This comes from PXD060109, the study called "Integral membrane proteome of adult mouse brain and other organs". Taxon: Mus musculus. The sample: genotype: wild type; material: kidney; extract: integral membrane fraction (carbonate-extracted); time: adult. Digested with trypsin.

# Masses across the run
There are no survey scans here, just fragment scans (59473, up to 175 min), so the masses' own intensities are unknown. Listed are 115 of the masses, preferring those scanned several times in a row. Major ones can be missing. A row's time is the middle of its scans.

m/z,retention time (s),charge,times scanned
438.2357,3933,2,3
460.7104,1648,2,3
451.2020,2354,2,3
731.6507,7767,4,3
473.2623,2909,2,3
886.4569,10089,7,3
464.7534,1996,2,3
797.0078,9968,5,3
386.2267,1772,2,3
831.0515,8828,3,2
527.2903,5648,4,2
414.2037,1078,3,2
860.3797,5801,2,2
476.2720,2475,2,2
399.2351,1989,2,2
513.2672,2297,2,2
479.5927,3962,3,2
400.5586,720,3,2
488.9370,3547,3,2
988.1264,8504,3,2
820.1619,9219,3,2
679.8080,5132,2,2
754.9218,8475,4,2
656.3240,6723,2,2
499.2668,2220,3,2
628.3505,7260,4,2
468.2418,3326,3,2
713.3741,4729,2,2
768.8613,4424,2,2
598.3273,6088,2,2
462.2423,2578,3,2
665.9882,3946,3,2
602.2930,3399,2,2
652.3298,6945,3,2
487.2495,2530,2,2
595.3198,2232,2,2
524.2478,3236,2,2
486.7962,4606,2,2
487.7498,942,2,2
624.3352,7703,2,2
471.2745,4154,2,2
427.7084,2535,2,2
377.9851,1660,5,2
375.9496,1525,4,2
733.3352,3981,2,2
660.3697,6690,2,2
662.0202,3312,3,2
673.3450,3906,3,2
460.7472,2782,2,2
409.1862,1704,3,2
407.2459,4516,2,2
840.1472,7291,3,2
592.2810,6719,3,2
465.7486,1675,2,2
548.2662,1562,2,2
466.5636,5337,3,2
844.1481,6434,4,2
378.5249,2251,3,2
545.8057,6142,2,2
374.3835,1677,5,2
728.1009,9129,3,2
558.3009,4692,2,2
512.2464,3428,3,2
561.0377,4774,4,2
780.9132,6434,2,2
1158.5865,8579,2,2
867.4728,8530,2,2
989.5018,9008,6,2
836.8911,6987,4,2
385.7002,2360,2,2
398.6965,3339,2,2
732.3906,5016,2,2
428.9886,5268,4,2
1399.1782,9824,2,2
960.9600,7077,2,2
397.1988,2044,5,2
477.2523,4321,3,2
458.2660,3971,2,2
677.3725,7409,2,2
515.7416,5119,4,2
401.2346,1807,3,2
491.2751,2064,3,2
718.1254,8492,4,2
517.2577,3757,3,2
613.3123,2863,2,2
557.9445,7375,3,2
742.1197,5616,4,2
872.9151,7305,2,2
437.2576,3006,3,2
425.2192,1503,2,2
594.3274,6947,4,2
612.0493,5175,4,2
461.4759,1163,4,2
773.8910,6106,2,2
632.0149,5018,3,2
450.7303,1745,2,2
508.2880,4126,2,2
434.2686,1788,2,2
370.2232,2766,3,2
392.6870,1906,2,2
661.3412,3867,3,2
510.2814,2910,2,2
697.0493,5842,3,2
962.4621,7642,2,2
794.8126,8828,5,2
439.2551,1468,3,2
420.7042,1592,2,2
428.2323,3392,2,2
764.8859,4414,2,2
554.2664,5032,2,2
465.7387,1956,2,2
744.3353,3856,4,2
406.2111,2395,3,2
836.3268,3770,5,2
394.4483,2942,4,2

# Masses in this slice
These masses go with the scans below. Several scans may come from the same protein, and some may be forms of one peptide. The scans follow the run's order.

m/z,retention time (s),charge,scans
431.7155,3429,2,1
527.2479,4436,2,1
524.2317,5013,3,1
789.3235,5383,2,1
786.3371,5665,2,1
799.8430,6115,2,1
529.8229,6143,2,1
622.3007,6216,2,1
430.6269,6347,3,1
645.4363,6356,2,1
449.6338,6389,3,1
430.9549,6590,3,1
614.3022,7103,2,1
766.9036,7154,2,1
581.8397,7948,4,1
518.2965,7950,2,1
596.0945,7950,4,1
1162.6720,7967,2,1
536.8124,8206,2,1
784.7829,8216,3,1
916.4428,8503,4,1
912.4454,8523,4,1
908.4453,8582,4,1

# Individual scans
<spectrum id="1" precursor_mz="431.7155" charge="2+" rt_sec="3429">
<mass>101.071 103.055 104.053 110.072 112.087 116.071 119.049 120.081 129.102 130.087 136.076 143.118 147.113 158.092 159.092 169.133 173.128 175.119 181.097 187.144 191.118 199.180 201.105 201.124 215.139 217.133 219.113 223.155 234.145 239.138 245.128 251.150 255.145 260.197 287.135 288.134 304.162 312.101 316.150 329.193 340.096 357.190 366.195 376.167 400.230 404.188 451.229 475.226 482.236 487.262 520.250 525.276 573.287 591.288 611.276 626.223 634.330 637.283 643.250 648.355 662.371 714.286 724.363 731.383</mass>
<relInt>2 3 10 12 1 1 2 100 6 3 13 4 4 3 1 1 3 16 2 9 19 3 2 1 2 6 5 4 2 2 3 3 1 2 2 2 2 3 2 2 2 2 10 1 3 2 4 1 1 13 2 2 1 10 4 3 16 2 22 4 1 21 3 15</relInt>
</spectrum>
Possible peptides:
1. MPFSAGPR: confident, 99%
Annotation: M immonium at 104.053, R-NH3 immonium at 112.087, F immonium at 120.081, y(1)-NH3 at 158.092, y(1) at 175.119, a(2) at 201.105, int(PF-CO) at 217.133, int(PF) at 245.128, y(2)-NH3 at 255.145, y(3) at 329.193, y(7)-H2O^2 at 357.190, y(7)^2 at 366.195, b(3) at 376.167, y(4) at 400.230, y(5) at 487.262, y(6) at 634.330, y(7) at 731.383

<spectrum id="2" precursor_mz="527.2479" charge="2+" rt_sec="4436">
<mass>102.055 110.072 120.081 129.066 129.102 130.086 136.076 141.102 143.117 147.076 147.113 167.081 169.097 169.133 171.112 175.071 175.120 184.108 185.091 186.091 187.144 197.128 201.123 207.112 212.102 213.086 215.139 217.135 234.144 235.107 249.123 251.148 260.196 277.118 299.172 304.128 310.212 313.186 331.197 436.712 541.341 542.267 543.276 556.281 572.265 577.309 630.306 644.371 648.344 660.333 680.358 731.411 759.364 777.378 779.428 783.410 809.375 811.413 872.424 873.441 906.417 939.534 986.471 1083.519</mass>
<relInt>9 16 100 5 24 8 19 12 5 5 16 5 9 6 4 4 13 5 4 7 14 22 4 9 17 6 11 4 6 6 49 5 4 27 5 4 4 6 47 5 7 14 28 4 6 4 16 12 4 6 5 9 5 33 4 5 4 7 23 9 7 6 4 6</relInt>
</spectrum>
Possible peptides:
1. FEFSPDPSK: confident, 99%
Annotation: E immonium at 102.055, F immonium at 120.081, y(1)-H2O at 129.102, y(1)-NH3 at 130.086, y(1) at 147.113, int(SP-H2O) at 167.081, int(SP) at 185.091, int(FS-CO) at 207.112, int(PD) at 213.086, y(2) at 234.144, int(FS) at 235.107, a(2) at 249.123, b(2) at 277.118, y(3)-H2O at 313.186, y(3) at 331.197, y(5) at 543.276, y(6) at 630.306, y(7)-H2O at 759.364, y(7) at 777.378, y(8) at 906.417

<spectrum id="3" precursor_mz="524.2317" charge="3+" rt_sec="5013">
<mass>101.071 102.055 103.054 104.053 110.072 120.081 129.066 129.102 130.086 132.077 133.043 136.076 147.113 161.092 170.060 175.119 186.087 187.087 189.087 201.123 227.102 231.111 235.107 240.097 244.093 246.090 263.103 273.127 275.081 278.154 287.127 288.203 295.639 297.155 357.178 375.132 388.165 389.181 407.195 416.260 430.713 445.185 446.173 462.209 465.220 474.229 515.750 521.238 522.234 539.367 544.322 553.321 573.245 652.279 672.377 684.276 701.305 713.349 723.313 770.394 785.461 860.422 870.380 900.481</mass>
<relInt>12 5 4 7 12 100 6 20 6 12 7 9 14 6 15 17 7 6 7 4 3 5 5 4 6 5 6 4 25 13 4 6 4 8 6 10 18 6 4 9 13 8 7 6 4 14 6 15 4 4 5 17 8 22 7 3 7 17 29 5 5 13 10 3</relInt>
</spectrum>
Possible peptides:
1. NC(+57.02)IGQQFAMNEMK: confident, 99%
Annotation: Q immonium at 101.071, E immonium at 102.055, M immonium at 104.053, F immonium at 120.081, y(1)-H2O at 129.102, y(1)-NH3 at 130.086, C(cam) immonium at 133.043, y(1) at 147.113, int(GQ) at 186.087, int(NE) at 244.093, int(MN) at 246.090, b(2) at 275.081, y(2) at 278.154, int(MNE) at 375.132, b(3) at 388.165, y(3)-H2O at 389.181, y(3) at 407.195, b(4) at 445.185, int(AMNE) at 446.173, y(4) at 521.238, b(5) at 573.245, y(5) at 652.279, b(6)-NH3 at 684.276, b(6) at 701.305, y(6) at 723.313, y(7) at 870.380

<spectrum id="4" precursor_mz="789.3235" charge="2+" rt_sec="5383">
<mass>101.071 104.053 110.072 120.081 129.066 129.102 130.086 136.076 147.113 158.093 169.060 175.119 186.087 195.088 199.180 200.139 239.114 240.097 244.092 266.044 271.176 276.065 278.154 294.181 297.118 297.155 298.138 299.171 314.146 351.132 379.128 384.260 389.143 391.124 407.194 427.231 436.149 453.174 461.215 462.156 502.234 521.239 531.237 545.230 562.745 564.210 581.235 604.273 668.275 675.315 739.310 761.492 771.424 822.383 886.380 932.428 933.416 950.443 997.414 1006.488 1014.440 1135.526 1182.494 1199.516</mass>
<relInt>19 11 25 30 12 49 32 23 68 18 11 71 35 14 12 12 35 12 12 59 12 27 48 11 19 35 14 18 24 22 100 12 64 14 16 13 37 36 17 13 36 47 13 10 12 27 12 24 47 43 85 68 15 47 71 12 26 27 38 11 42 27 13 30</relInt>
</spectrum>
Compared with scan 3, this peptide measures about 6.96 Da heavier. Shared peaks include scan 3's y(1), y(2), y(3) and y(4).
Possible peptides:
1. NC(+47.98)IGQQFAM(+15.99)NEMK: probable, 90%
Annotation: Q immonium at 101.071, M immonium at 104.053, F immonium at 120.081, y(1)-H2O at 129.102, y(1)-NH3 at 130.086, y(1) at 147.113, int(GQ-CO) at 158.093, int(GQ) at 186.087, int(NE) at 244.092, b(2) at 266.044, y(2) at 278.154, int(IGQ) at 299.171, int(GQQ) at 314.146, a(3) at 351.132, b(3) at 379.128, y(3) at 407.194, int(IGQQ) at 427.231, b(4) at 436.149, int(GQQF) at 461.215, y(4) at 521.239, y(9)-H2O^2 at 562.745, b(5) at 564.210, y(5)-CH4SO at 604.273, y(5) at 668.275, y(6)-CH4SO at 675.315, y(6) at 739.310, y(7)-CH4SO at 822.383, y(7) at 886.380, y(8)-CH4SO at 950.443, y(8)-NH3 at 997.414, y(8) at 1014.440, y(10)-CH4SO at 1135.526, y(10)-NH3 at 1182.494, y(10) at 1199.516

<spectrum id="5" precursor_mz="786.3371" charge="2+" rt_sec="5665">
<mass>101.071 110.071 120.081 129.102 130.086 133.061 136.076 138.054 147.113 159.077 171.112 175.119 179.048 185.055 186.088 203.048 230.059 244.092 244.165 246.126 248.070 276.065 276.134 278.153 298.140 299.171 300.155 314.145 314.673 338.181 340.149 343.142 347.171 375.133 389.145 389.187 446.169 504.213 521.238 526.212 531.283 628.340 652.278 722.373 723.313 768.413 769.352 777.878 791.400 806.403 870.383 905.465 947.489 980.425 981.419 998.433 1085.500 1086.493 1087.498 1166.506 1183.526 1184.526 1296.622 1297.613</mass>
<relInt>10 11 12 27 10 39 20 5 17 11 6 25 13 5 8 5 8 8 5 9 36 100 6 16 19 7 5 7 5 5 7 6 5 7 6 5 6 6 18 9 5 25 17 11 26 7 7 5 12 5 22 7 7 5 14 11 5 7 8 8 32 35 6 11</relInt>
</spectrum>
Compared with scan 3, this peptide measures about 0.99 Da heavier. Recurring here: scan 3's y(1), y(2), y(4), y(5), y(6) and y(7). Moved by the same mass: that scan's b(2) to 276.065, b(3) to 389.145, b(4) to 446.169.
Possible peptides:
1. N(+0.98)C(+57.02)IGQQFAMNEMK: confident, 99%
Annotation: Q immonium at 101.071, F immonium at 120.081, y(1)-H2O at 129.102, y(1)-NH3 at 130.086, y(1) at 147.113, int(IG) at 171.112, int(GQ) at 186.088, int(NE) at 244.092, a(2) at 248.070, b(2) at 276.065, int(QF) at 276.134, y(2) at 278.153, int(IGQ) at 299.171, int(GQQ) at 314.145, int(QFA) at 347.171, int(MNE) at 375.133, b(3) at 389.145, y(3)-H2O at 389.187, b(4) at 446.169, y(4)-NH3 at 504.213, y(4) at 521.238, y(5) at 652.278, y(6) at 723.313, y(7) at 870.383, y(8)-H2O at 980.425, y(8)-NH3 at 981.419, y(8) at 998.433, y(10)-NH3 at 1166.506, y(10) at 1183.526, y(10) iso1 at 1184.526

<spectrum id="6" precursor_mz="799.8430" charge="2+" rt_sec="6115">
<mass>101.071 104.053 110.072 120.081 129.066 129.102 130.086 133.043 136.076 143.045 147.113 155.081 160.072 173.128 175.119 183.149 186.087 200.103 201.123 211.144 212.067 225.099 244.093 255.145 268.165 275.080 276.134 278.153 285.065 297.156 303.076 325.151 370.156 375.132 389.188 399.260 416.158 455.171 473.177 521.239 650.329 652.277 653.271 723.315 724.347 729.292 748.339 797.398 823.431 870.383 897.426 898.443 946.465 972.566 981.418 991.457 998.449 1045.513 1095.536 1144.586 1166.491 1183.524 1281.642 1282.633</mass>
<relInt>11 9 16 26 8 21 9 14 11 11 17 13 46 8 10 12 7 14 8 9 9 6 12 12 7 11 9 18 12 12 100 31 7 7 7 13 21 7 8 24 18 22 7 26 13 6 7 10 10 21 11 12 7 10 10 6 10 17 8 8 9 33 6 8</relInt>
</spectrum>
Relative to scan 3, the neutral mass is about 28.00 Da heavier. The peaks in common include that scan's y(1), y(2), y(4), y(5), y(6) and y(7). Moved by the same mass: scan 3's b(2) to 303.076, b(3) to 416.158, b(4) to 473.177, b(6) to 729.292.
Possible peptides:
1. (+27.99)-NC(+57.02)IGQQFAMNEMK: probable, 90%
Annotation: Q immonium at 101.071, M immonium at 104.053, F immonium at 120.081, y(1)-H2O at 129.102, y(1)-NH3 at 130.086, C(cam) immonium at 133.043, b(1) at 143.045, y(1) at 147.113, int(GQ) at 186.087, int(NE) at 244.093, a(2) at 275.080, int(QF) at 276.134, y(2) at 278.153, b(2)-H2O at 285.065, b(2) at 303.076, int(MNE) at 375.132, y(3)-H2O at 389.188, b(3) at 416.158, b(4)-H2O at 455.171, b(4) at 473.177, y(4) at 521.239, y(5) at 652.277, y(6) at 723.315, b(6) at 729.292, y(7) at 870.383, y(8)-NH3 at 981.418, y(8) at 998.449, y(10)-NH3 at 1166.491, y(10) at 1183.524

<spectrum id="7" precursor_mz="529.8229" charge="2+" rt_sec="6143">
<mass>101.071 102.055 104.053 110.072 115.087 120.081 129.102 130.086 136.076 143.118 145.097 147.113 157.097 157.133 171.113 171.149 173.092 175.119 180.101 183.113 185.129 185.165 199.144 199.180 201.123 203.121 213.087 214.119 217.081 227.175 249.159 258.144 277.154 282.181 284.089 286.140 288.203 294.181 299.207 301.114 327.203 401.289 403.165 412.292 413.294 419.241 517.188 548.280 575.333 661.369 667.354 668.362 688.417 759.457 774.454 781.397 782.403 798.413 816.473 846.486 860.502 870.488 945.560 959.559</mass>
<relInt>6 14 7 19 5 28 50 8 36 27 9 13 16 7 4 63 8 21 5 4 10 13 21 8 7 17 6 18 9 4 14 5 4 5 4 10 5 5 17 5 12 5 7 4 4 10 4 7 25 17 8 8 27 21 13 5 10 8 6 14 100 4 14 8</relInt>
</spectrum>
Possible peptides:
1. VVTALC(+71.04)LLR: probable, 90%
Annotation: a(2) at 171.149, y(1) at 175.119, b(2) at 199.144, b(3)-H2O at 282.181, y(2) at 288.203, y(3) at 401.289, y(4) at 575.333, y(5) at 688.417, y(6) at 759.457, y(7) at 860.502

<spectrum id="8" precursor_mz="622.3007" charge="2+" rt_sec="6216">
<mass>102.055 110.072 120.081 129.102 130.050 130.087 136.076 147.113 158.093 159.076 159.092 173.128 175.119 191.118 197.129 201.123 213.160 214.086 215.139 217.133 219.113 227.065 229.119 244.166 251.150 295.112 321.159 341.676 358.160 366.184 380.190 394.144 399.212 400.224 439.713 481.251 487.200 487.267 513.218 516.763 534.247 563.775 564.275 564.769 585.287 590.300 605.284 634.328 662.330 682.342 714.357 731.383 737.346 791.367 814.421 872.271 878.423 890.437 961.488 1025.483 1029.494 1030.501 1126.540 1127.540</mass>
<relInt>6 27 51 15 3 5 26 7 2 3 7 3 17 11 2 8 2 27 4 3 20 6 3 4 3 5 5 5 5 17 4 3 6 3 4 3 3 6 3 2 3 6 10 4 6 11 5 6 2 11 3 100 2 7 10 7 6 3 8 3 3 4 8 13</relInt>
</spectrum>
Relative to scan 1, the neutral mass is about 381.17 Da heavier. Recurring here: scan 1's y(1), y(4), y(5), y(6) and y(7).
Possible peptides:
1. FAFM(+15.99)PFSAGPR: confident, 99%
Annotation: F immonium at 120.081, y(1)-NH3 at 158.093, int(SA) at 159.076, y(1) at 175.119, a(2) at 191.118, b(2) at 219.113, int(FM(+15.99)) at 295.112, b(3) at 366.184, y(4) at 400.224, y(8)^2 at 439.713, y(5) at 487.267, b(4) at 513.218, precursor-CH4SO^2 at 590.300, y(6) at 634.328, y(7)-NH3 at 714.357, y(7) at 731.383, y(8)-CH4SO at 814.421, y(8) at 878.423, y(9)-CH4SO at 961.488, y(9) at 1025.483

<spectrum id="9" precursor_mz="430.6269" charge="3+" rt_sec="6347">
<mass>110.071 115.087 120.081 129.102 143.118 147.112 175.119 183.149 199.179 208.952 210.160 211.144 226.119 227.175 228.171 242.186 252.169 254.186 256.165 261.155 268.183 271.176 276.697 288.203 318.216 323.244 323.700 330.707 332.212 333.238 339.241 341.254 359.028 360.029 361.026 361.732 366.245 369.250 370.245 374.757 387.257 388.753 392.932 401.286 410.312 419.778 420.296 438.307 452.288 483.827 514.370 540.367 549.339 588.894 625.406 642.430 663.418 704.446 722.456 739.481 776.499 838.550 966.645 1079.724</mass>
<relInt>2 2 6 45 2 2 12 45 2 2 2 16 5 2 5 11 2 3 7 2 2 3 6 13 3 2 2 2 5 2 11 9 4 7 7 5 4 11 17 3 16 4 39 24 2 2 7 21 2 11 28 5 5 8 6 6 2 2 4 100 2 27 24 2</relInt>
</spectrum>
Possible peptides:
1. IPIKVPQLILR: confident, 99%
Annotation: y(1) at 175.119, a(2) at 183.149, int(LI-CO) at 199.179, b(2) at 211.144, int(PQ) at 226.119, int(LI) at 227.175, int(KV) at 228.171, int(IK) at 242.186, y(2)-NH3 at 271.176, y(2) at 288.203, int(PIK) at 339.241, int(IKV) at 341.254, y(6)-NH3^2 at 361.732, y(6)^2 at 370.245, b(7)^2 at 388.753, y(10)^3 at 392.932, y(3) at 401.286, y(7)^2 at 419.778, int(PIKV) at 438.307, int(PQLI) at 452.288, y(8)^2 at 483.827, y(4) at 514.370, y(9)^2 at 540.367, y(10)^2 at 588.894, y(5)-NH3 at 625.406, y(5) at 642.430, int(PIKVPQ) at 663.418, y(6)-NH3 at 722.456, y(6) at 739.481, b(7) at 776.499, y(7) at 838.550, y(8) at 966.645, y(9) at 1079.724

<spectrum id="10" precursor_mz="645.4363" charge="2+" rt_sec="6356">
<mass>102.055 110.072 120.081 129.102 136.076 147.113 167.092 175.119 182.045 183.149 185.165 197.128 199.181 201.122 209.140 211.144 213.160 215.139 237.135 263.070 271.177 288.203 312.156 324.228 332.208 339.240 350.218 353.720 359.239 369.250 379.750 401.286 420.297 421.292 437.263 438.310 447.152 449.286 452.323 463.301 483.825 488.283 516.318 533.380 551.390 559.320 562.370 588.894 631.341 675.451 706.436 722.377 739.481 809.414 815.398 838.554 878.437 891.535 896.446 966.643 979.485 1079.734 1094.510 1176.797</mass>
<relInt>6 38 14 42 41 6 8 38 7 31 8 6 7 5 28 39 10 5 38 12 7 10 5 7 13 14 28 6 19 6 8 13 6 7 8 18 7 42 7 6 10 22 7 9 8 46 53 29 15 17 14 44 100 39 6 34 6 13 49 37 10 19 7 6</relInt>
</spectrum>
The same neutral mass as scan 9, at another charge and at about the same time. The peaks in common include that scan's y(2), y(3), y(6), y(7), y(8), y(8)^2, y(9) and y(10)^2.
Possible peptides:
1. IPIKVPQLILR: confident, 99%
Annotation: y(1) at 175.119, a(2) at 183.149, b(2) at 211.144, y(2)-NH3 at 271.177, y(2) at 288.203, b(3) at 324.228, int(PIK) at 339.240, b(7)-H2O^2 at 379.750, y(3) at 401.286, int(PIKV) at 438.310, b(4) at 452.323, y(8)^2 at 483.825, b(5)-H2O at 533.380, b(5) at 551.390, y(10)^2 at 588.894, y(6) at 739.481, y(7) at 838.554, y(8) at 966.643, y(9) at 1079.734
Apparently also in the isolation window: HVLVILTDM(+15.99)SSYAEALR, 3+, precursor 645.34. Ions: b(2) at 237.135, b(3) at 350.218, y(3) at 359.239, b(4) at 449.286, y(4) at 488.283, y(5) at 559.320, b(5) at 562.370, b(6) at 675.451, y(7) at 809.414, y(8) at 896.446

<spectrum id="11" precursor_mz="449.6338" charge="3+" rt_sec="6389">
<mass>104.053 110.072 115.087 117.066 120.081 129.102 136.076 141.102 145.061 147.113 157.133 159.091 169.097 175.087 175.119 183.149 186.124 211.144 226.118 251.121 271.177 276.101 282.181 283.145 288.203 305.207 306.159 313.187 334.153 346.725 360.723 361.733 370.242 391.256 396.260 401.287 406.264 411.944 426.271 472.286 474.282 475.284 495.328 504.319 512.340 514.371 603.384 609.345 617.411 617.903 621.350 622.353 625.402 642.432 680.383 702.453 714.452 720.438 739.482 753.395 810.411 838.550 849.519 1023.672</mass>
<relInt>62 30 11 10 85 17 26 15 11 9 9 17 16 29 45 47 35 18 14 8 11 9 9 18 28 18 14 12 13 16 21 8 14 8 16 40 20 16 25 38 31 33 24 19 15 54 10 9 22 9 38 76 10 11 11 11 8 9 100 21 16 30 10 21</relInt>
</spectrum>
Compared with scan 9, this peptide measures about 57.02 Da heavier. Recurring here: scan 9's y(1), y(2), y(3), y(4), y(5), y(6), y(6)^2 and y(7). Moved by the same mass, divided by the ion's charge: that scan's y(8) to 1023.672, y(8)^2 to 512.340, y(10)^2 to 617.411.
Possible peptides:
1. IPIK(+57.02)VPQLILR: probable, 90%
Annotation: y(1) at 175.119, a(2) at 183.149, b(2) at 211.144, y(2)-NH3 at 271.177, y(2) at 288.203, y(6)-NH3^2 at 361.733, y(6)^2 at 370.242, int(PIK(+57.02)) at 396.260, y(3) at 401.287, int(PIK(+57.02)V) at 495.328, y(8)^2 at 512.340, y(4) at 514.371, y(10)^2 at 617.411, y(5)-NH3 at 625.402, y(5) at 642.432, int(PIK(+57.02)VPQ) at 720.438, y(6) at 739.482, y(7) at 838.550, y(8) at 1023.672

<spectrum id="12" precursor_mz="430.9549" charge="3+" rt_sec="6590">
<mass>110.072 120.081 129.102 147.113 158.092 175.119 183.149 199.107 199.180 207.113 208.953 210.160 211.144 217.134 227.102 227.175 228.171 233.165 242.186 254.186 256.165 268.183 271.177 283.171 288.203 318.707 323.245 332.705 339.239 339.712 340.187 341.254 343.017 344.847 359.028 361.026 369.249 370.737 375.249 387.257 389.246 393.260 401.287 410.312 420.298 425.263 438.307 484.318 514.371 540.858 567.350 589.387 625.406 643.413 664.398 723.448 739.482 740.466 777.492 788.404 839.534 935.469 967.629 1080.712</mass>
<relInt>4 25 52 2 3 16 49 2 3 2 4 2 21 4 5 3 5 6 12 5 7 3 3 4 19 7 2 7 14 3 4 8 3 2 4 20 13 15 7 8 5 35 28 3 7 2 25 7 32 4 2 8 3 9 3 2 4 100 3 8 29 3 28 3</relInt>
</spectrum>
Relative to scan 9, the neutral mass is about 0.98 Da heavier. Recurring here: that scan's b(2), y(1), y(2), y(3) and y(4). Shifted by that mass, divided by the ion's charge: scan 9's b(7) to 777.492, b(7)^2 to 389.246, y(5) to 643.413, y(6) to 740.466, y(6)^2 to 370.737.
Possible peptides:
1. IPIKVPQ(+0.98)LILR: confident, 99%
Annotation: y(1)-NH3 at 158.092, y(1) at 175.119, a(2) at 183.149, int(PQ(+0.98)-CO) at 199.107, int(LI-CO) at 199.180, b(2) at 211.144, int(PQ(+0.98)) at 227.102, int(LI) at 227.175, int(KV) at 228.171, int(IK) at 242.186, y(2)-NH3 at 271.177, y(2) at 288.203, int(PIK) at 339.239, int(PQ(+0.98)L) at 340.187, int(IKV) at 341.254, y(6)^2 at 370.737, b(7)^2 at 389.246, y(10)^3 at 393.260, y(3) at 401.287, int(PIKV) at 438.307, y(8)^2 at 484.318, y(4) at 514.371, y(9)^2 at 540.858, y(10)^2 at 589.387, y(5) at 643.413, int(PIKVPQ(+0.98)) at 664.398, y(6) at 740.466, b(7) at 777.492, y(7) at 839.534, y(8) at 967.629, y(9) at 1080.712

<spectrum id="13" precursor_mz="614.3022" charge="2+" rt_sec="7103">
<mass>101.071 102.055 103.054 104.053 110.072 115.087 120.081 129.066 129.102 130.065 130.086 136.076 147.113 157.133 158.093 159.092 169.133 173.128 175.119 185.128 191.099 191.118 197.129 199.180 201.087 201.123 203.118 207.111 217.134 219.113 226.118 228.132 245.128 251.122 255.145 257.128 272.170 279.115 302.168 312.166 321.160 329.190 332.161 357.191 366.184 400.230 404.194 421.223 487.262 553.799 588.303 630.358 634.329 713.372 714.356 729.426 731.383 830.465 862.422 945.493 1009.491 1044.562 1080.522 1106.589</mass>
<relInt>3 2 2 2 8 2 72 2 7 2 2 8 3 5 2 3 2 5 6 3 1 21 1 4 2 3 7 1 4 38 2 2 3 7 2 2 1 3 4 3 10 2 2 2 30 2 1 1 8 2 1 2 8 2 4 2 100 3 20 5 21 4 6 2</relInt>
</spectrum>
Against scan 8, this peptide measures about 16.00 Da lighter. The peaks in common include scan 8's b(2), b(3), y(1), y(4), y(5), y(6) and y(7). Moved by the same mass: that scan's y(8) to 862.422, y(9) to 1009.491.
Possible peptides:
1. FAFMPFSAGPR: confident, 99%
Annotation: int(AG-CO) at 101.071, M immonium at 104.053, F immonium at 120.081, int(AG) at 129.066, y(1)-NH3 at 158.093, y(1) at 175.119, a(2) at 191.118, int(PF-CO) at 217.134, b(2) at 219.113, int(AGP) at 226.118, int(PF) at 245.128, int(FM-CO) at 251.122, y(2)-NH3 at 255.145, y(2) at 272.170, int(FM) at 279.115, y(3)-NH3 at 312.166, y(3) at 329.190, int(PFS) at 332.161, y(7)-H2O^2 at 357.191, b(3) at 366.184, y(4) at 400.230, y(5) at 487.262, y(6) at 634.329, y(7)-H2O at 713.372, y(7)-NH3 at 714.356, y(7) at 731.383, y(8) at 862.422, y(9) at 1009.491, y(10) at 1080.522

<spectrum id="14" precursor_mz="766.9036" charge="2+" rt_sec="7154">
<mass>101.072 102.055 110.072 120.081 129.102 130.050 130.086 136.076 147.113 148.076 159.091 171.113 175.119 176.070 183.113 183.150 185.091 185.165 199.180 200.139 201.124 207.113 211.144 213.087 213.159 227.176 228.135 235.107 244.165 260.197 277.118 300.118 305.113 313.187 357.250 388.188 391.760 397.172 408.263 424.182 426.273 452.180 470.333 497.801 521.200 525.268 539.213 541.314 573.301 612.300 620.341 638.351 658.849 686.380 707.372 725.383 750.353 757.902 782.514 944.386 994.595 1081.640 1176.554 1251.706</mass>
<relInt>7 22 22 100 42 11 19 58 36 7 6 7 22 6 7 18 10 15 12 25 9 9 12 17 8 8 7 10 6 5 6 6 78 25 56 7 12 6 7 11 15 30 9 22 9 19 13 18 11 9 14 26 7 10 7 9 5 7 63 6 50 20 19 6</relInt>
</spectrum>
Possible peptides:
1. (+27.99)-FEFSPDPSKIPIK: probable, 90%
Annotation: E immonium at 102.055, F immonium at 120.081, y(1)-H2O at 129.102, y(1)-NH3 at 130.086, y(1) at 147.113, a(1) at 148.076, b(1) at 176.070, int(IP-CO) at 183.150, int(SP) at 185.091, int(FS-CO) at 207.113, int(IP) at 211.144, int(PD) at 213.087, int(FS) at 235.107, y(2) at 260.197, a(2) at 277.118, int(SPD) at 300.118, b(2) at 305.113, int(PSK) at 313.187, y(3) at 357.250, y(7)^2 at 391.760, int(SPDP) at 397.172, a(3) at 424.182, int(PSKI) at 426.273, b(3) at 452.180, y(4) at 470.333, y(9)^2 at 497.801, b(4)-H2O at 521.200, int(PDPSK) at 525.268, b(4) at 539.213, y(10)^2 at 541.314, int(PDPSKI) at 638.351, precursor-H2O^2 at 757.902, y(7) at 782.514, y(9) at 994.595, b(10) at 1176.554

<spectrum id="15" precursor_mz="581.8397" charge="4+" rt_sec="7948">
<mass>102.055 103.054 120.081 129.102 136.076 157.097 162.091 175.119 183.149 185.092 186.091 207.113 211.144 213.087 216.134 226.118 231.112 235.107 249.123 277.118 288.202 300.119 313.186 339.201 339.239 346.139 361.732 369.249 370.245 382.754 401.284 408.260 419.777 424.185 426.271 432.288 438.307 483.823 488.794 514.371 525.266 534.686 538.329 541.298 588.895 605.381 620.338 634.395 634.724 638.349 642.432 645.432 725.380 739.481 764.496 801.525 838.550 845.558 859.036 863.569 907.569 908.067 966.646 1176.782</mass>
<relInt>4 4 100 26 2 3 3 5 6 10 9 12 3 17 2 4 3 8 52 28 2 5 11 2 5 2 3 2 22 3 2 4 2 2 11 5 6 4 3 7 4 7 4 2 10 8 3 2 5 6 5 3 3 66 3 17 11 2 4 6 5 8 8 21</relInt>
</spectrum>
Compared with scan 11, this peptide measures about 977.45 Da heavier. Shared peaks include scan 11's y(1), y(2), y(3), y(4), y(5), y(6), y(6)^2 and y(7).
Possible peptides:
1. FEFSPDPSKIPIKVPQLILR: confident, 99%
Annotation: E immonium at 102.055, F immonium at 120.081, int(SP-CO) at 157.097, y(1) at 175.119, int(IP-CO) at 183.149, int(SP) at 185.092, int(FS-CO) at 207.113, int(IP) at 211.144, int(PD) at 213.087, int(SK) at 216.134, int(PQ) at 226.118, int(FS) at 235.107, a(2) at 249.123, b(2) at 277.118, y(2) at 288.202, int(SPD) at 300.119, int(PSK) at 313.186, int(PQL) at 339.201, int(KIP) at 339.239, y(6)-NH3^2 at 361.732, y(6)^2 at 370.245, y(3) at 401.284, y(7)^2 at 419.777, b(3) at 424.185, int(PSKI) at 426.271, int(PIKV) at 438.307, y(8)^2 at 483.823, y(4) at 514.371, int(PDPSK) at 525.266, y(14)^3 at 534.686, y(10)^2 at 588.895, y(16)^3 at 605.381, y(17)^3 at 634.395, y(17)^3 iso1 at 634.724, int(PDPSKI) at 638.349, y(5) at 642.432, y(11)^2 at 645.432, y(6) at 739.481, y(14)^2 at 801.525, y(7) at 838.550, y(15)^2 at 859.036, y(16)^2 at 907.569, y(16)^2 iso1 at 908.067, y(8) at 966.646, y(10) at 1176.782

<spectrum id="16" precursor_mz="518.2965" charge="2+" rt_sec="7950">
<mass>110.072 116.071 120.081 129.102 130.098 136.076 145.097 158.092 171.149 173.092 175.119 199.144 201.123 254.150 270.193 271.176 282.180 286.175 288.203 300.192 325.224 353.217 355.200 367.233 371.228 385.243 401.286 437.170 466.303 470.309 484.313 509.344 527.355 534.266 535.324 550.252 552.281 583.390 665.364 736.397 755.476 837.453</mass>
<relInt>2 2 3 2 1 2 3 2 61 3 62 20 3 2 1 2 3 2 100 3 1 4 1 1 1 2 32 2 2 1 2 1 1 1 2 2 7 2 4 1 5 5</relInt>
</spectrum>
Against scan 7, the neutral mass is about 23.05 Da lighter. Shared peaks include scan 7's b(2), y(1), y(2) and y(3). Moved by the same mass: that scan's y(4) to 552.281, y(5) to 665.364, y(6) to 736.397, y(7) to 837.453.
Possible peptides:
1. VVTALC(+47.98)LLR: probable, 90%
Annotation: int(TA-CO) at 145.097, y(1)-NH3 at 158.092, a(2) at 171.149, int(TA) at 173.092, y(1) at 175.119, b(2) at 199.144, int(VT) at 201.123, y(2)-H2O at 270.193, y(2)-NH3 at 271.176, b(3)-H2O at 282.180, int(TAL) at 286.175, y(2) at 288.203, b(3) at 300.192, b(4)-H2O at 353.217, b(4) at 371.228, int(VTAL) at 385.243, y(3) at 401.286, int(TALC(+47.98)) at 437.170, b(5)-H2O at 466.303, b(5) at 484.313, y(4)-H2O at 534.266, y(4) at 552.281, y(5) at 665.364, y(6) at 736.397, y(7) at 837.453

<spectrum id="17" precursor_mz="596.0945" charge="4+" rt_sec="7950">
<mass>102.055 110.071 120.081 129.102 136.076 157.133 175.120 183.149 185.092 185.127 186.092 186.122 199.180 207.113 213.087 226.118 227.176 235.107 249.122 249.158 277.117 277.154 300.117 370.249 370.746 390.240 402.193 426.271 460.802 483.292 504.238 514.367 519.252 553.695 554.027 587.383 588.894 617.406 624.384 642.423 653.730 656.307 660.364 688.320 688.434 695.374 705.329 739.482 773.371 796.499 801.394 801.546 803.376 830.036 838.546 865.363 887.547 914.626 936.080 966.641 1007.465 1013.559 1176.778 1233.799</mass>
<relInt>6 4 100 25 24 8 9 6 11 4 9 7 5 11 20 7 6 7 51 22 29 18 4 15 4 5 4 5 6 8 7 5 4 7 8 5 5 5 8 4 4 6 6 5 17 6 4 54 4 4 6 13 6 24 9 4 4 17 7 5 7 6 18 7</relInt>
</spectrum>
Compared with scan 15, the neutral mass is about 57.02 Da heavier. Shared peaks include scan 15's y(4), y(5), y(6), y(6)^2, y(7), y(8), y(10) and y(10)^2. Shifted by that mass, divided by the ion's charge: that scan's y(14)^2 to 830.036, y(14)^3 to 553.695, y(15)^2 to 887.547, y(16)^2 to 936.080, y(16)^3 to 624.384.
Possible peptides:
1. FEFSPDPSK(+57.02)IPIKVPQLILR: likely, 65%
2. something unlisted: unlikely, 35%
Annotation: E immonium at 102.055, F immonium at 120.081, y(1) at 175.120, int(SP) at 185.092, int(LI-CO) at 199.180, int(FS-CO) at 207.113, int(PD) at 213.087, int(PQ) at 226.118, int(LI) at 227.176, int(FS) at 235.107, a(2) at 249.122, b(2) at 277.117, int(SPD) at 300.117, y(6)^2 at 370.249, int(PSK(+57.02)I) at 483.292, y(4) at 514.367, y(14)^3 at 553.695, y(14)^3 iso1 at 554.027, y(10)^2 at 588.894, y(16)^3 at 624.384, y(5) at 642.423, int(PDPSK(+57.02)I) at 695.374, y(6) at 739.482, y(14)^2 at 830.036, y(7) at 838.546, y(15)^2 at 887.547, y(16)^2 at 936.080, y(8) at 966.641, y(10) at 1176.778

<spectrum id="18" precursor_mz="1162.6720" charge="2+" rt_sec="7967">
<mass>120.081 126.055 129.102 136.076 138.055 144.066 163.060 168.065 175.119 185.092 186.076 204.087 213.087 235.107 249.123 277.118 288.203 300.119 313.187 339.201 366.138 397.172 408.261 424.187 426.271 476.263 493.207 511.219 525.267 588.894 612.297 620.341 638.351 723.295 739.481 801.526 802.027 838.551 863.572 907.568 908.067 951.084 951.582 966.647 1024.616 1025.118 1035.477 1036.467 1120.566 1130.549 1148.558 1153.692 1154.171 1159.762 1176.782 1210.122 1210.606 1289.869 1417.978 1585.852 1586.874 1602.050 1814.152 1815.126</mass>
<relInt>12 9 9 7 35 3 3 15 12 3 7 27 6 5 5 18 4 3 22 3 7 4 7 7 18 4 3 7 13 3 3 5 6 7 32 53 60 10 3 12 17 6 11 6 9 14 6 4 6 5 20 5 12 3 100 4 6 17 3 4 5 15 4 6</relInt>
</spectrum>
The same neutral mass as scan 15, in a different charge state and at about the same time. The peaks in common include that scan's y(2), y(6), y(7), y(8), y(10), y(10)^2, y(14)^2 and y(16)^2.
Possible peptides:
1. FEFSPDPSKIPIKVPQLILR: confident, 99%
Annotation: F immonium at 120.081, y(1) at 175.119, int(SP) at 185.092, int(PD) at 213.087, int(FS) at 235.107, a(2) at 249.123, b(2) at 277.118, y(2) at 288.203, int(SPD) at 300.119, int(PSK) at 313.187, int(PQL) at 339.201, int(SPDP) at 397.172, b(3) at 424.187, int(PSKI) at 426.271, b(4)-H2O at 493.207, b(4) at 511.219, int(PDPSK) at 525.267, y(10)^2 at 588.894, int(PDPSKI) at 638.351, b(6) at 723.295, y(6) at 739.481, y(14)^2 at 801.526, y(14)^2 iso1 at 802.027, y(7) at 838.551, y(16)^2 at 907.568, y(16)^2 iso1 at 908.067, y(17)^2 at 951.084, y(17)^2 iso1 at 951.582, y(8) at 966.647, y(18)^2 at 1024.616, y(18)^2 iso1 at 1025.118, b(9) at 1035.477, a(10) at 1120.566, b(10)-H2O at 1130.549, b(10) at 1148.558, y(10)-NH3 at 1159.762, y(10) at 1176.782, y(11) at 1289.869, b(14) at 1585.852, y(14) at 1602.050

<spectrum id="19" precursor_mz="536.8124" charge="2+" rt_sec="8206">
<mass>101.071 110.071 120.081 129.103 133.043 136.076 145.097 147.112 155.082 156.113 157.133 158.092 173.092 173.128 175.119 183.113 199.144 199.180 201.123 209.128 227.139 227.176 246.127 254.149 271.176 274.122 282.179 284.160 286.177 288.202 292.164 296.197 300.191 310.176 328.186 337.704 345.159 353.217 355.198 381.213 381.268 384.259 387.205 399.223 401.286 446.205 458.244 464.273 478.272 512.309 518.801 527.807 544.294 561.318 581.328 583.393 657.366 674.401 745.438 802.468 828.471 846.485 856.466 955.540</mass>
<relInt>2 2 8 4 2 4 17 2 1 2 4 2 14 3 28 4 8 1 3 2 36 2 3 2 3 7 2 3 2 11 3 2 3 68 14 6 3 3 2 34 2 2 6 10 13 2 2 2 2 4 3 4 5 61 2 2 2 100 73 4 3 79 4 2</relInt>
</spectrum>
Against scan 7, this peptide measures about 13.98 Da heavier. The peaks in common include scan 7's y(1), y(2) and y(3).
Possible peptides:
1. (+27.99)-VVTALC(+57.02)LLR: likely, 80%
2. something unlisted: unlikely, 20%
Annotation: C(cam) immonium at 133.043, int(TA-CO) at 145.097, int(TA-H2O) at 155.082, y(1)-NH3 at 158.092, int(TA) at 173.092, int(VT-CO) at 173.128, y(1) at 175.119, int(VT-H2O) at 183.113, a(2) at 199.144, int(LL-CO) at 199.180, int(VT) at 201.123, b(2)-H2O at 209.128, b(2) at 227.139, int(LL) at 227.176, int(LC(+57.02)-CO) at 246.127, y(2)-NH3 at 271.176, int(LC(+57.02)) at 274.122, int(TAL) at 286.177, y(2) at 288.202, a(3) at 300.191, b(3)-H2O at 310.176, b(3) at 328.186, y(5)^2 at 337.704, int(ALC(+57.02)) at 345.159, b(4)-H2O at 381.213, y(3)-NH3 at 384.259, int(LC(+57.02)L) at 387.205, b(4) at 399.223, y(3) at 401.286, int(TALC(+57.02)) at 446.205, int(ALC(+57.02)L) at 458.244, y(8)-H2O^2 at 464.273, b(5) at 512.309, precursor-H2O^2 at 527.807, y(4)-NH3 at 544.294, y(4) at 561.318, y(5) at 674.401, y(6) at 745.438, y(7)-H2O at 828.471, y(7) at 846.485

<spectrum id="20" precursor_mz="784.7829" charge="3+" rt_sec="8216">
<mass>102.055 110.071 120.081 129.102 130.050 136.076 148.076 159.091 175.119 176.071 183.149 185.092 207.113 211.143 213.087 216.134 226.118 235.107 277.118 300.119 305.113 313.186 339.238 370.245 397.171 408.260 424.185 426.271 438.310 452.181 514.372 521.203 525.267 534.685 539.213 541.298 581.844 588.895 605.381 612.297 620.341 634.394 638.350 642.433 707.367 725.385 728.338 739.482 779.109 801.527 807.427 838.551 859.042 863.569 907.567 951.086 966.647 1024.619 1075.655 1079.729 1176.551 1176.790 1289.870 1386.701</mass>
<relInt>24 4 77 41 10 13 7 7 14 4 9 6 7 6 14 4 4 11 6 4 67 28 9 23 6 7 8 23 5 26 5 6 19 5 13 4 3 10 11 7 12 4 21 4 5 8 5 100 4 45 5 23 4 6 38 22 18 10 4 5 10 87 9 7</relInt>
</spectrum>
Relative to scan 15, this peptide measures about 28.00 Da heavier. Shared peaks include that scan's y(7), y(8), y(10), y(10)^2, y(14)^2, y(15)^2, y(16)^2 and y(17)^3. Shifted by that mass: that scan's b(2) to 305.113, b(3) to 452.181.
Possible peptides:
1. (+27.99)-FEFSPDPSKIPIKVPQLILR: probable, 85%
2. something unlisted: unlikely, 15%
Annotation: E immonium at 102.055, F immonium at 120.081, a(1) at 148.076, y(1) at 175.119, b(1) at 176.071, int(IP-CO) at 183.149, int(SP) at 185.092, int(FS-CO) at 207.113, int(IP) at 211.143, int(PD) at 213.087, int(SK) at 216.134, int(PQ) at 226.118, int(FS) at 235.107, a(2) at 277.118, int(SPD) at 300.119, b(2) at 305.113, int(PSK) at 313.186, int(KIP) at 339.238, y(6)^2 at 370.245, int(SPDP) at 397.171, a(3) at 424.185, int(PSKI) at 426.271, int(PIKV) at 438.310, b(3) at 452.181, y(4) at 514.372, b(4)-H2O at 521.203, int(PDPSK) at 525.267, b(4) at 539.213, y(10)^2 at 588.895, y(17)^3 at 634.394, int(PDPSKI) at 638.350, y(5) at 642.433, y(6) at 739.482, precursor-NH3^3 at 779.109, y(14)^2 at 801.527, b(14)^2 at 807.427, y(7) at 838.551, y(15)^2 at 859.042, y(16)^2 at 907.567, y(17)^2 at 951.086, y(8) at 966.647, y(18)^2 at 1024.619, y(9) at 1079.729, b(10) at 1176.551, y(10) at 1176.790, y(11) at 1289.870, b(12) at 1386.701

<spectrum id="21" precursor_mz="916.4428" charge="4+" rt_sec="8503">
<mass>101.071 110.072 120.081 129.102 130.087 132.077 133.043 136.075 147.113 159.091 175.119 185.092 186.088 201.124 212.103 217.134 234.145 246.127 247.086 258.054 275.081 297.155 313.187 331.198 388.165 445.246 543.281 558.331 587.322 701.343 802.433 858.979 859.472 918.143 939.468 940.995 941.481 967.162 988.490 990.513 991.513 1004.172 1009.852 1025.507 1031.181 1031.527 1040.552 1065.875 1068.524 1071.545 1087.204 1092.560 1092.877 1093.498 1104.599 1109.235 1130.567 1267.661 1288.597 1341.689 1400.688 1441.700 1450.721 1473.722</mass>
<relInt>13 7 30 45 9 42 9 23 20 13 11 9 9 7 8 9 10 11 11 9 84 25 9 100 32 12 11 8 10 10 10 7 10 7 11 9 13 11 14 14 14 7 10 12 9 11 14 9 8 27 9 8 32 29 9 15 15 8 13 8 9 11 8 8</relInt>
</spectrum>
Relative to scan 3, the neutral mass is about 2092.07 Da heavier. Shared peaks include that scan's b(2), b(3) and y(1).
Possible peptides:
1. NC(+57.02)IGQQFAM(+15.99)NEM(+15.99)KVVTALC(+57.02)LLRFEFSPDPSK: probable, 90%
Annotation: Q immonium at 101.071, F immonium at 120.081, y(1)-H2O at 129.102, y(1)-NH3 at 130.087, C(cam) immonium at 133.043, y(1) at 147.113, y(2) at 234.145, a(2) at 247.086, b(2)-NH3 at 258.054, b(2) at 275.081, y(3)-H2O at 313.187, y(3) at 331.198, b(3) at 388.165, y(5) at 543.281, y(17)^2 at 990.513

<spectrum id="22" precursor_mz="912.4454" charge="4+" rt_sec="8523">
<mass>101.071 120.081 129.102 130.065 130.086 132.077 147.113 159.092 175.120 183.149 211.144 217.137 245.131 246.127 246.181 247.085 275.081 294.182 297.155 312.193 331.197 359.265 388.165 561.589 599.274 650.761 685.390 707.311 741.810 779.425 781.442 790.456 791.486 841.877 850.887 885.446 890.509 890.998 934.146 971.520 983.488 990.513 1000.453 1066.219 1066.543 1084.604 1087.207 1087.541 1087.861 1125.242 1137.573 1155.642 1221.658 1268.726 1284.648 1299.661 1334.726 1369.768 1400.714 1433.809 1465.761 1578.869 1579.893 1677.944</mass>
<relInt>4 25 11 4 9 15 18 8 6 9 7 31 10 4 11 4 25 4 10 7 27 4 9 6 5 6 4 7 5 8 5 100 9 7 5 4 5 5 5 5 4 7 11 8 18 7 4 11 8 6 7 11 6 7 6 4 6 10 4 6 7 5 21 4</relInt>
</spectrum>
Possible peptides:
1. NC(+57.02)IGQQFAM(+15.99)NEMKVVTALC(+57.02)LLRFEFSPDPSK: unlikely, 30%
2. NC(+57.02)IGQQFAMNEM(+15.99)KVVTALC(+57.02)LLRFEFSPDPSK: unlikely, 30%
3. something unlisted: possible, 40%
Too few site-determining ions to place the modification firmly.
Annotation under the best match: Q immonium at 101.071, F immonium at 120.081, y(1)-H2O at 129.102, y(1)-NH3 at 130.086, y(1) at 147.113, a(2) at 247.085, b(2) at 275.081, y(3) at 331.197, b(3) at 388.165, y(17)^2 at 990.513, y(28)^3 at 1087.207, y(28)^3 iso1 at 1087.541

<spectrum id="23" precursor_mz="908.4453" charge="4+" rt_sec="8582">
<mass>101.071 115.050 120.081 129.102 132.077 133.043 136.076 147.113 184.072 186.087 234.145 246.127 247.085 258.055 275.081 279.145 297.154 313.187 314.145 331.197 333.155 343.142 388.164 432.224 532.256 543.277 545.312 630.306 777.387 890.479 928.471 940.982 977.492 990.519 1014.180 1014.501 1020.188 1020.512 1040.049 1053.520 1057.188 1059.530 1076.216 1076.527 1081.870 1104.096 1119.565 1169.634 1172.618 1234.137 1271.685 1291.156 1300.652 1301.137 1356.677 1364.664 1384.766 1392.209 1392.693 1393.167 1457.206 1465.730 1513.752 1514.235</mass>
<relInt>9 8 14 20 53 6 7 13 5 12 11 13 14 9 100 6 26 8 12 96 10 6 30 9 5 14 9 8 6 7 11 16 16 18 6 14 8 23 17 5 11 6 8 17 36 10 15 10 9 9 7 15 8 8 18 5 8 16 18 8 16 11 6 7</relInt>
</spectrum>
Against scan 21, this peptide measures about 31.99 Da lighter. The peaks in common include scan 21's b(2), b(3), y(1), y(2), y(3), y(5) and y(17)^2.
Possible peptides:
1. NC(+57.02)IGQQFAMNEMKVVTALC(+57.02)LLRFEFSPDPSK: confident, 99%
Annotation: Q immonium at 101.071, F immonium at 120.081, y(1)-H2O at 129.102, C(cam) immonium at 133.043, y(1) at 147.113, int(GQ) at 186.087, y(2) at 234.145, a(2) at 247.085, b(2)-NH3 at 258.055, b(2) at 275.081, y(3)-H2O at 313.187, int(GQQ) at 314.145, y(3) at 331.197, b(3) at 388.164, y(5) at 543.277, y(6) at 630.306, y(24)^3 at 928.471, y(16)^2 at 940.982, y(25)^3 at 977.492, y(17)^2 at 990.519, y(18)^2 at 1040.049, y(28)^3 at 1081.870, y(19)^2 at 1104.096, y(29)^3 at 1119.565, y(21)^2 at 1234.137, y(22)^2 at 1291.156, y(23)^2 at 1356.677, y(24)^2 at 1392.209, y(25)-NH3^2 at 1457.206, y(25)^2 at 1465.730

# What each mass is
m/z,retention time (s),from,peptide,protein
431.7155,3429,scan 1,MPFSAGPR,Cyp4b1
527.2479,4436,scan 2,FEFSPDPSK,Cyp4b1
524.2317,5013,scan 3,NC(+57.02)IGQQFAMNEMK,Cyp4b1
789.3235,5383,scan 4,NC(+47.98)IGQQFAM(+15.99)NEMK,Cyp4b1
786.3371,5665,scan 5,N(+0.98)C(+57.02)IGQQFAMNEMK,Cyp4b1
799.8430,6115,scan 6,(+27.99)-NC(+57.02)IGQQFAMNEMK,Cyp4b1
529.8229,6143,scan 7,VVTALC(+71.04)LLR,Cyp4b1
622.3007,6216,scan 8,FAFM(+15.99)PFSAGPR,Cyp4b1
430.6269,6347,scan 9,IPIKVPQLILR,Cyp4b1
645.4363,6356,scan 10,IPIKVPQLILR,Cyp4b1
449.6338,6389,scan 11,IPIK(+57.02)VPQLILR,Cyp4b1
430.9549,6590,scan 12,IPIKVPQ(+0.98)LILR,Cyp4b1
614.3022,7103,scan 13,FAFMPFSAGPR,Cyp4b1
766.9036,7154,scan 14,(+27.99)-FEFSPDPSKIPIK,Cyp4b1
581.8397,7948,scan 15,FEFSPDPSKIPIKVPQLILR,Cyp4b1
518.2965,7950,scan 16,VVTALC(+47.98)LLR,Cyp4b1
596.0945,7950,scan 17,FEFSPDPSK(+57.02)IPIKVPQLILR (uncertain),"Cyp4b1, if the peptide is right"
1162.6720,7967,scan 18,FEFSPDPSKIPIKVPQLILR,Cyp4b1
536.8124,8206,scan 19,(+27.99)-VVTALC(+57.02)LLR (uncertain),"Cyp4b1, if the peptide is right"
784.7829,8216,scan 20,(+27.99)-FEFSPDPSKIPIKVPQLILR,Cyp4b1
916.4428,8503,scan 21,NC(+57.02)IGQQFAM(+15.99)NEM(+15.99)KVVTALC(+57.02)LLRFEFSPDPSK,Cyp4b1
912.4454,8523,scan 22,NC(+57.02)IGQQFAM(+15.99)NEMKVVTALC(+57.02)LLRFEFSPDPSK (only a guess),"Cyp4b1, if the peptide is right"
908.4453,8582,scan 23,NC(+57.02)IGQQFAMNEMKVVTALC(+57.02)LLRFEFSPDPSK,Cyp4b1

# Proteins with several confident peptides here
- Scans 1, 2, 3, 4, 5, 6, 7, 8, 9, 10, 11, 12, 13, 14, 15, 16, 18, 20, 21 and 23: 9 peptides of Cytochrome P450 4B1 (Cyp4b1, Q64462). These scans cover residues 441-493 of its 511 residues. Scans 17, 19 and 22 may belong here too.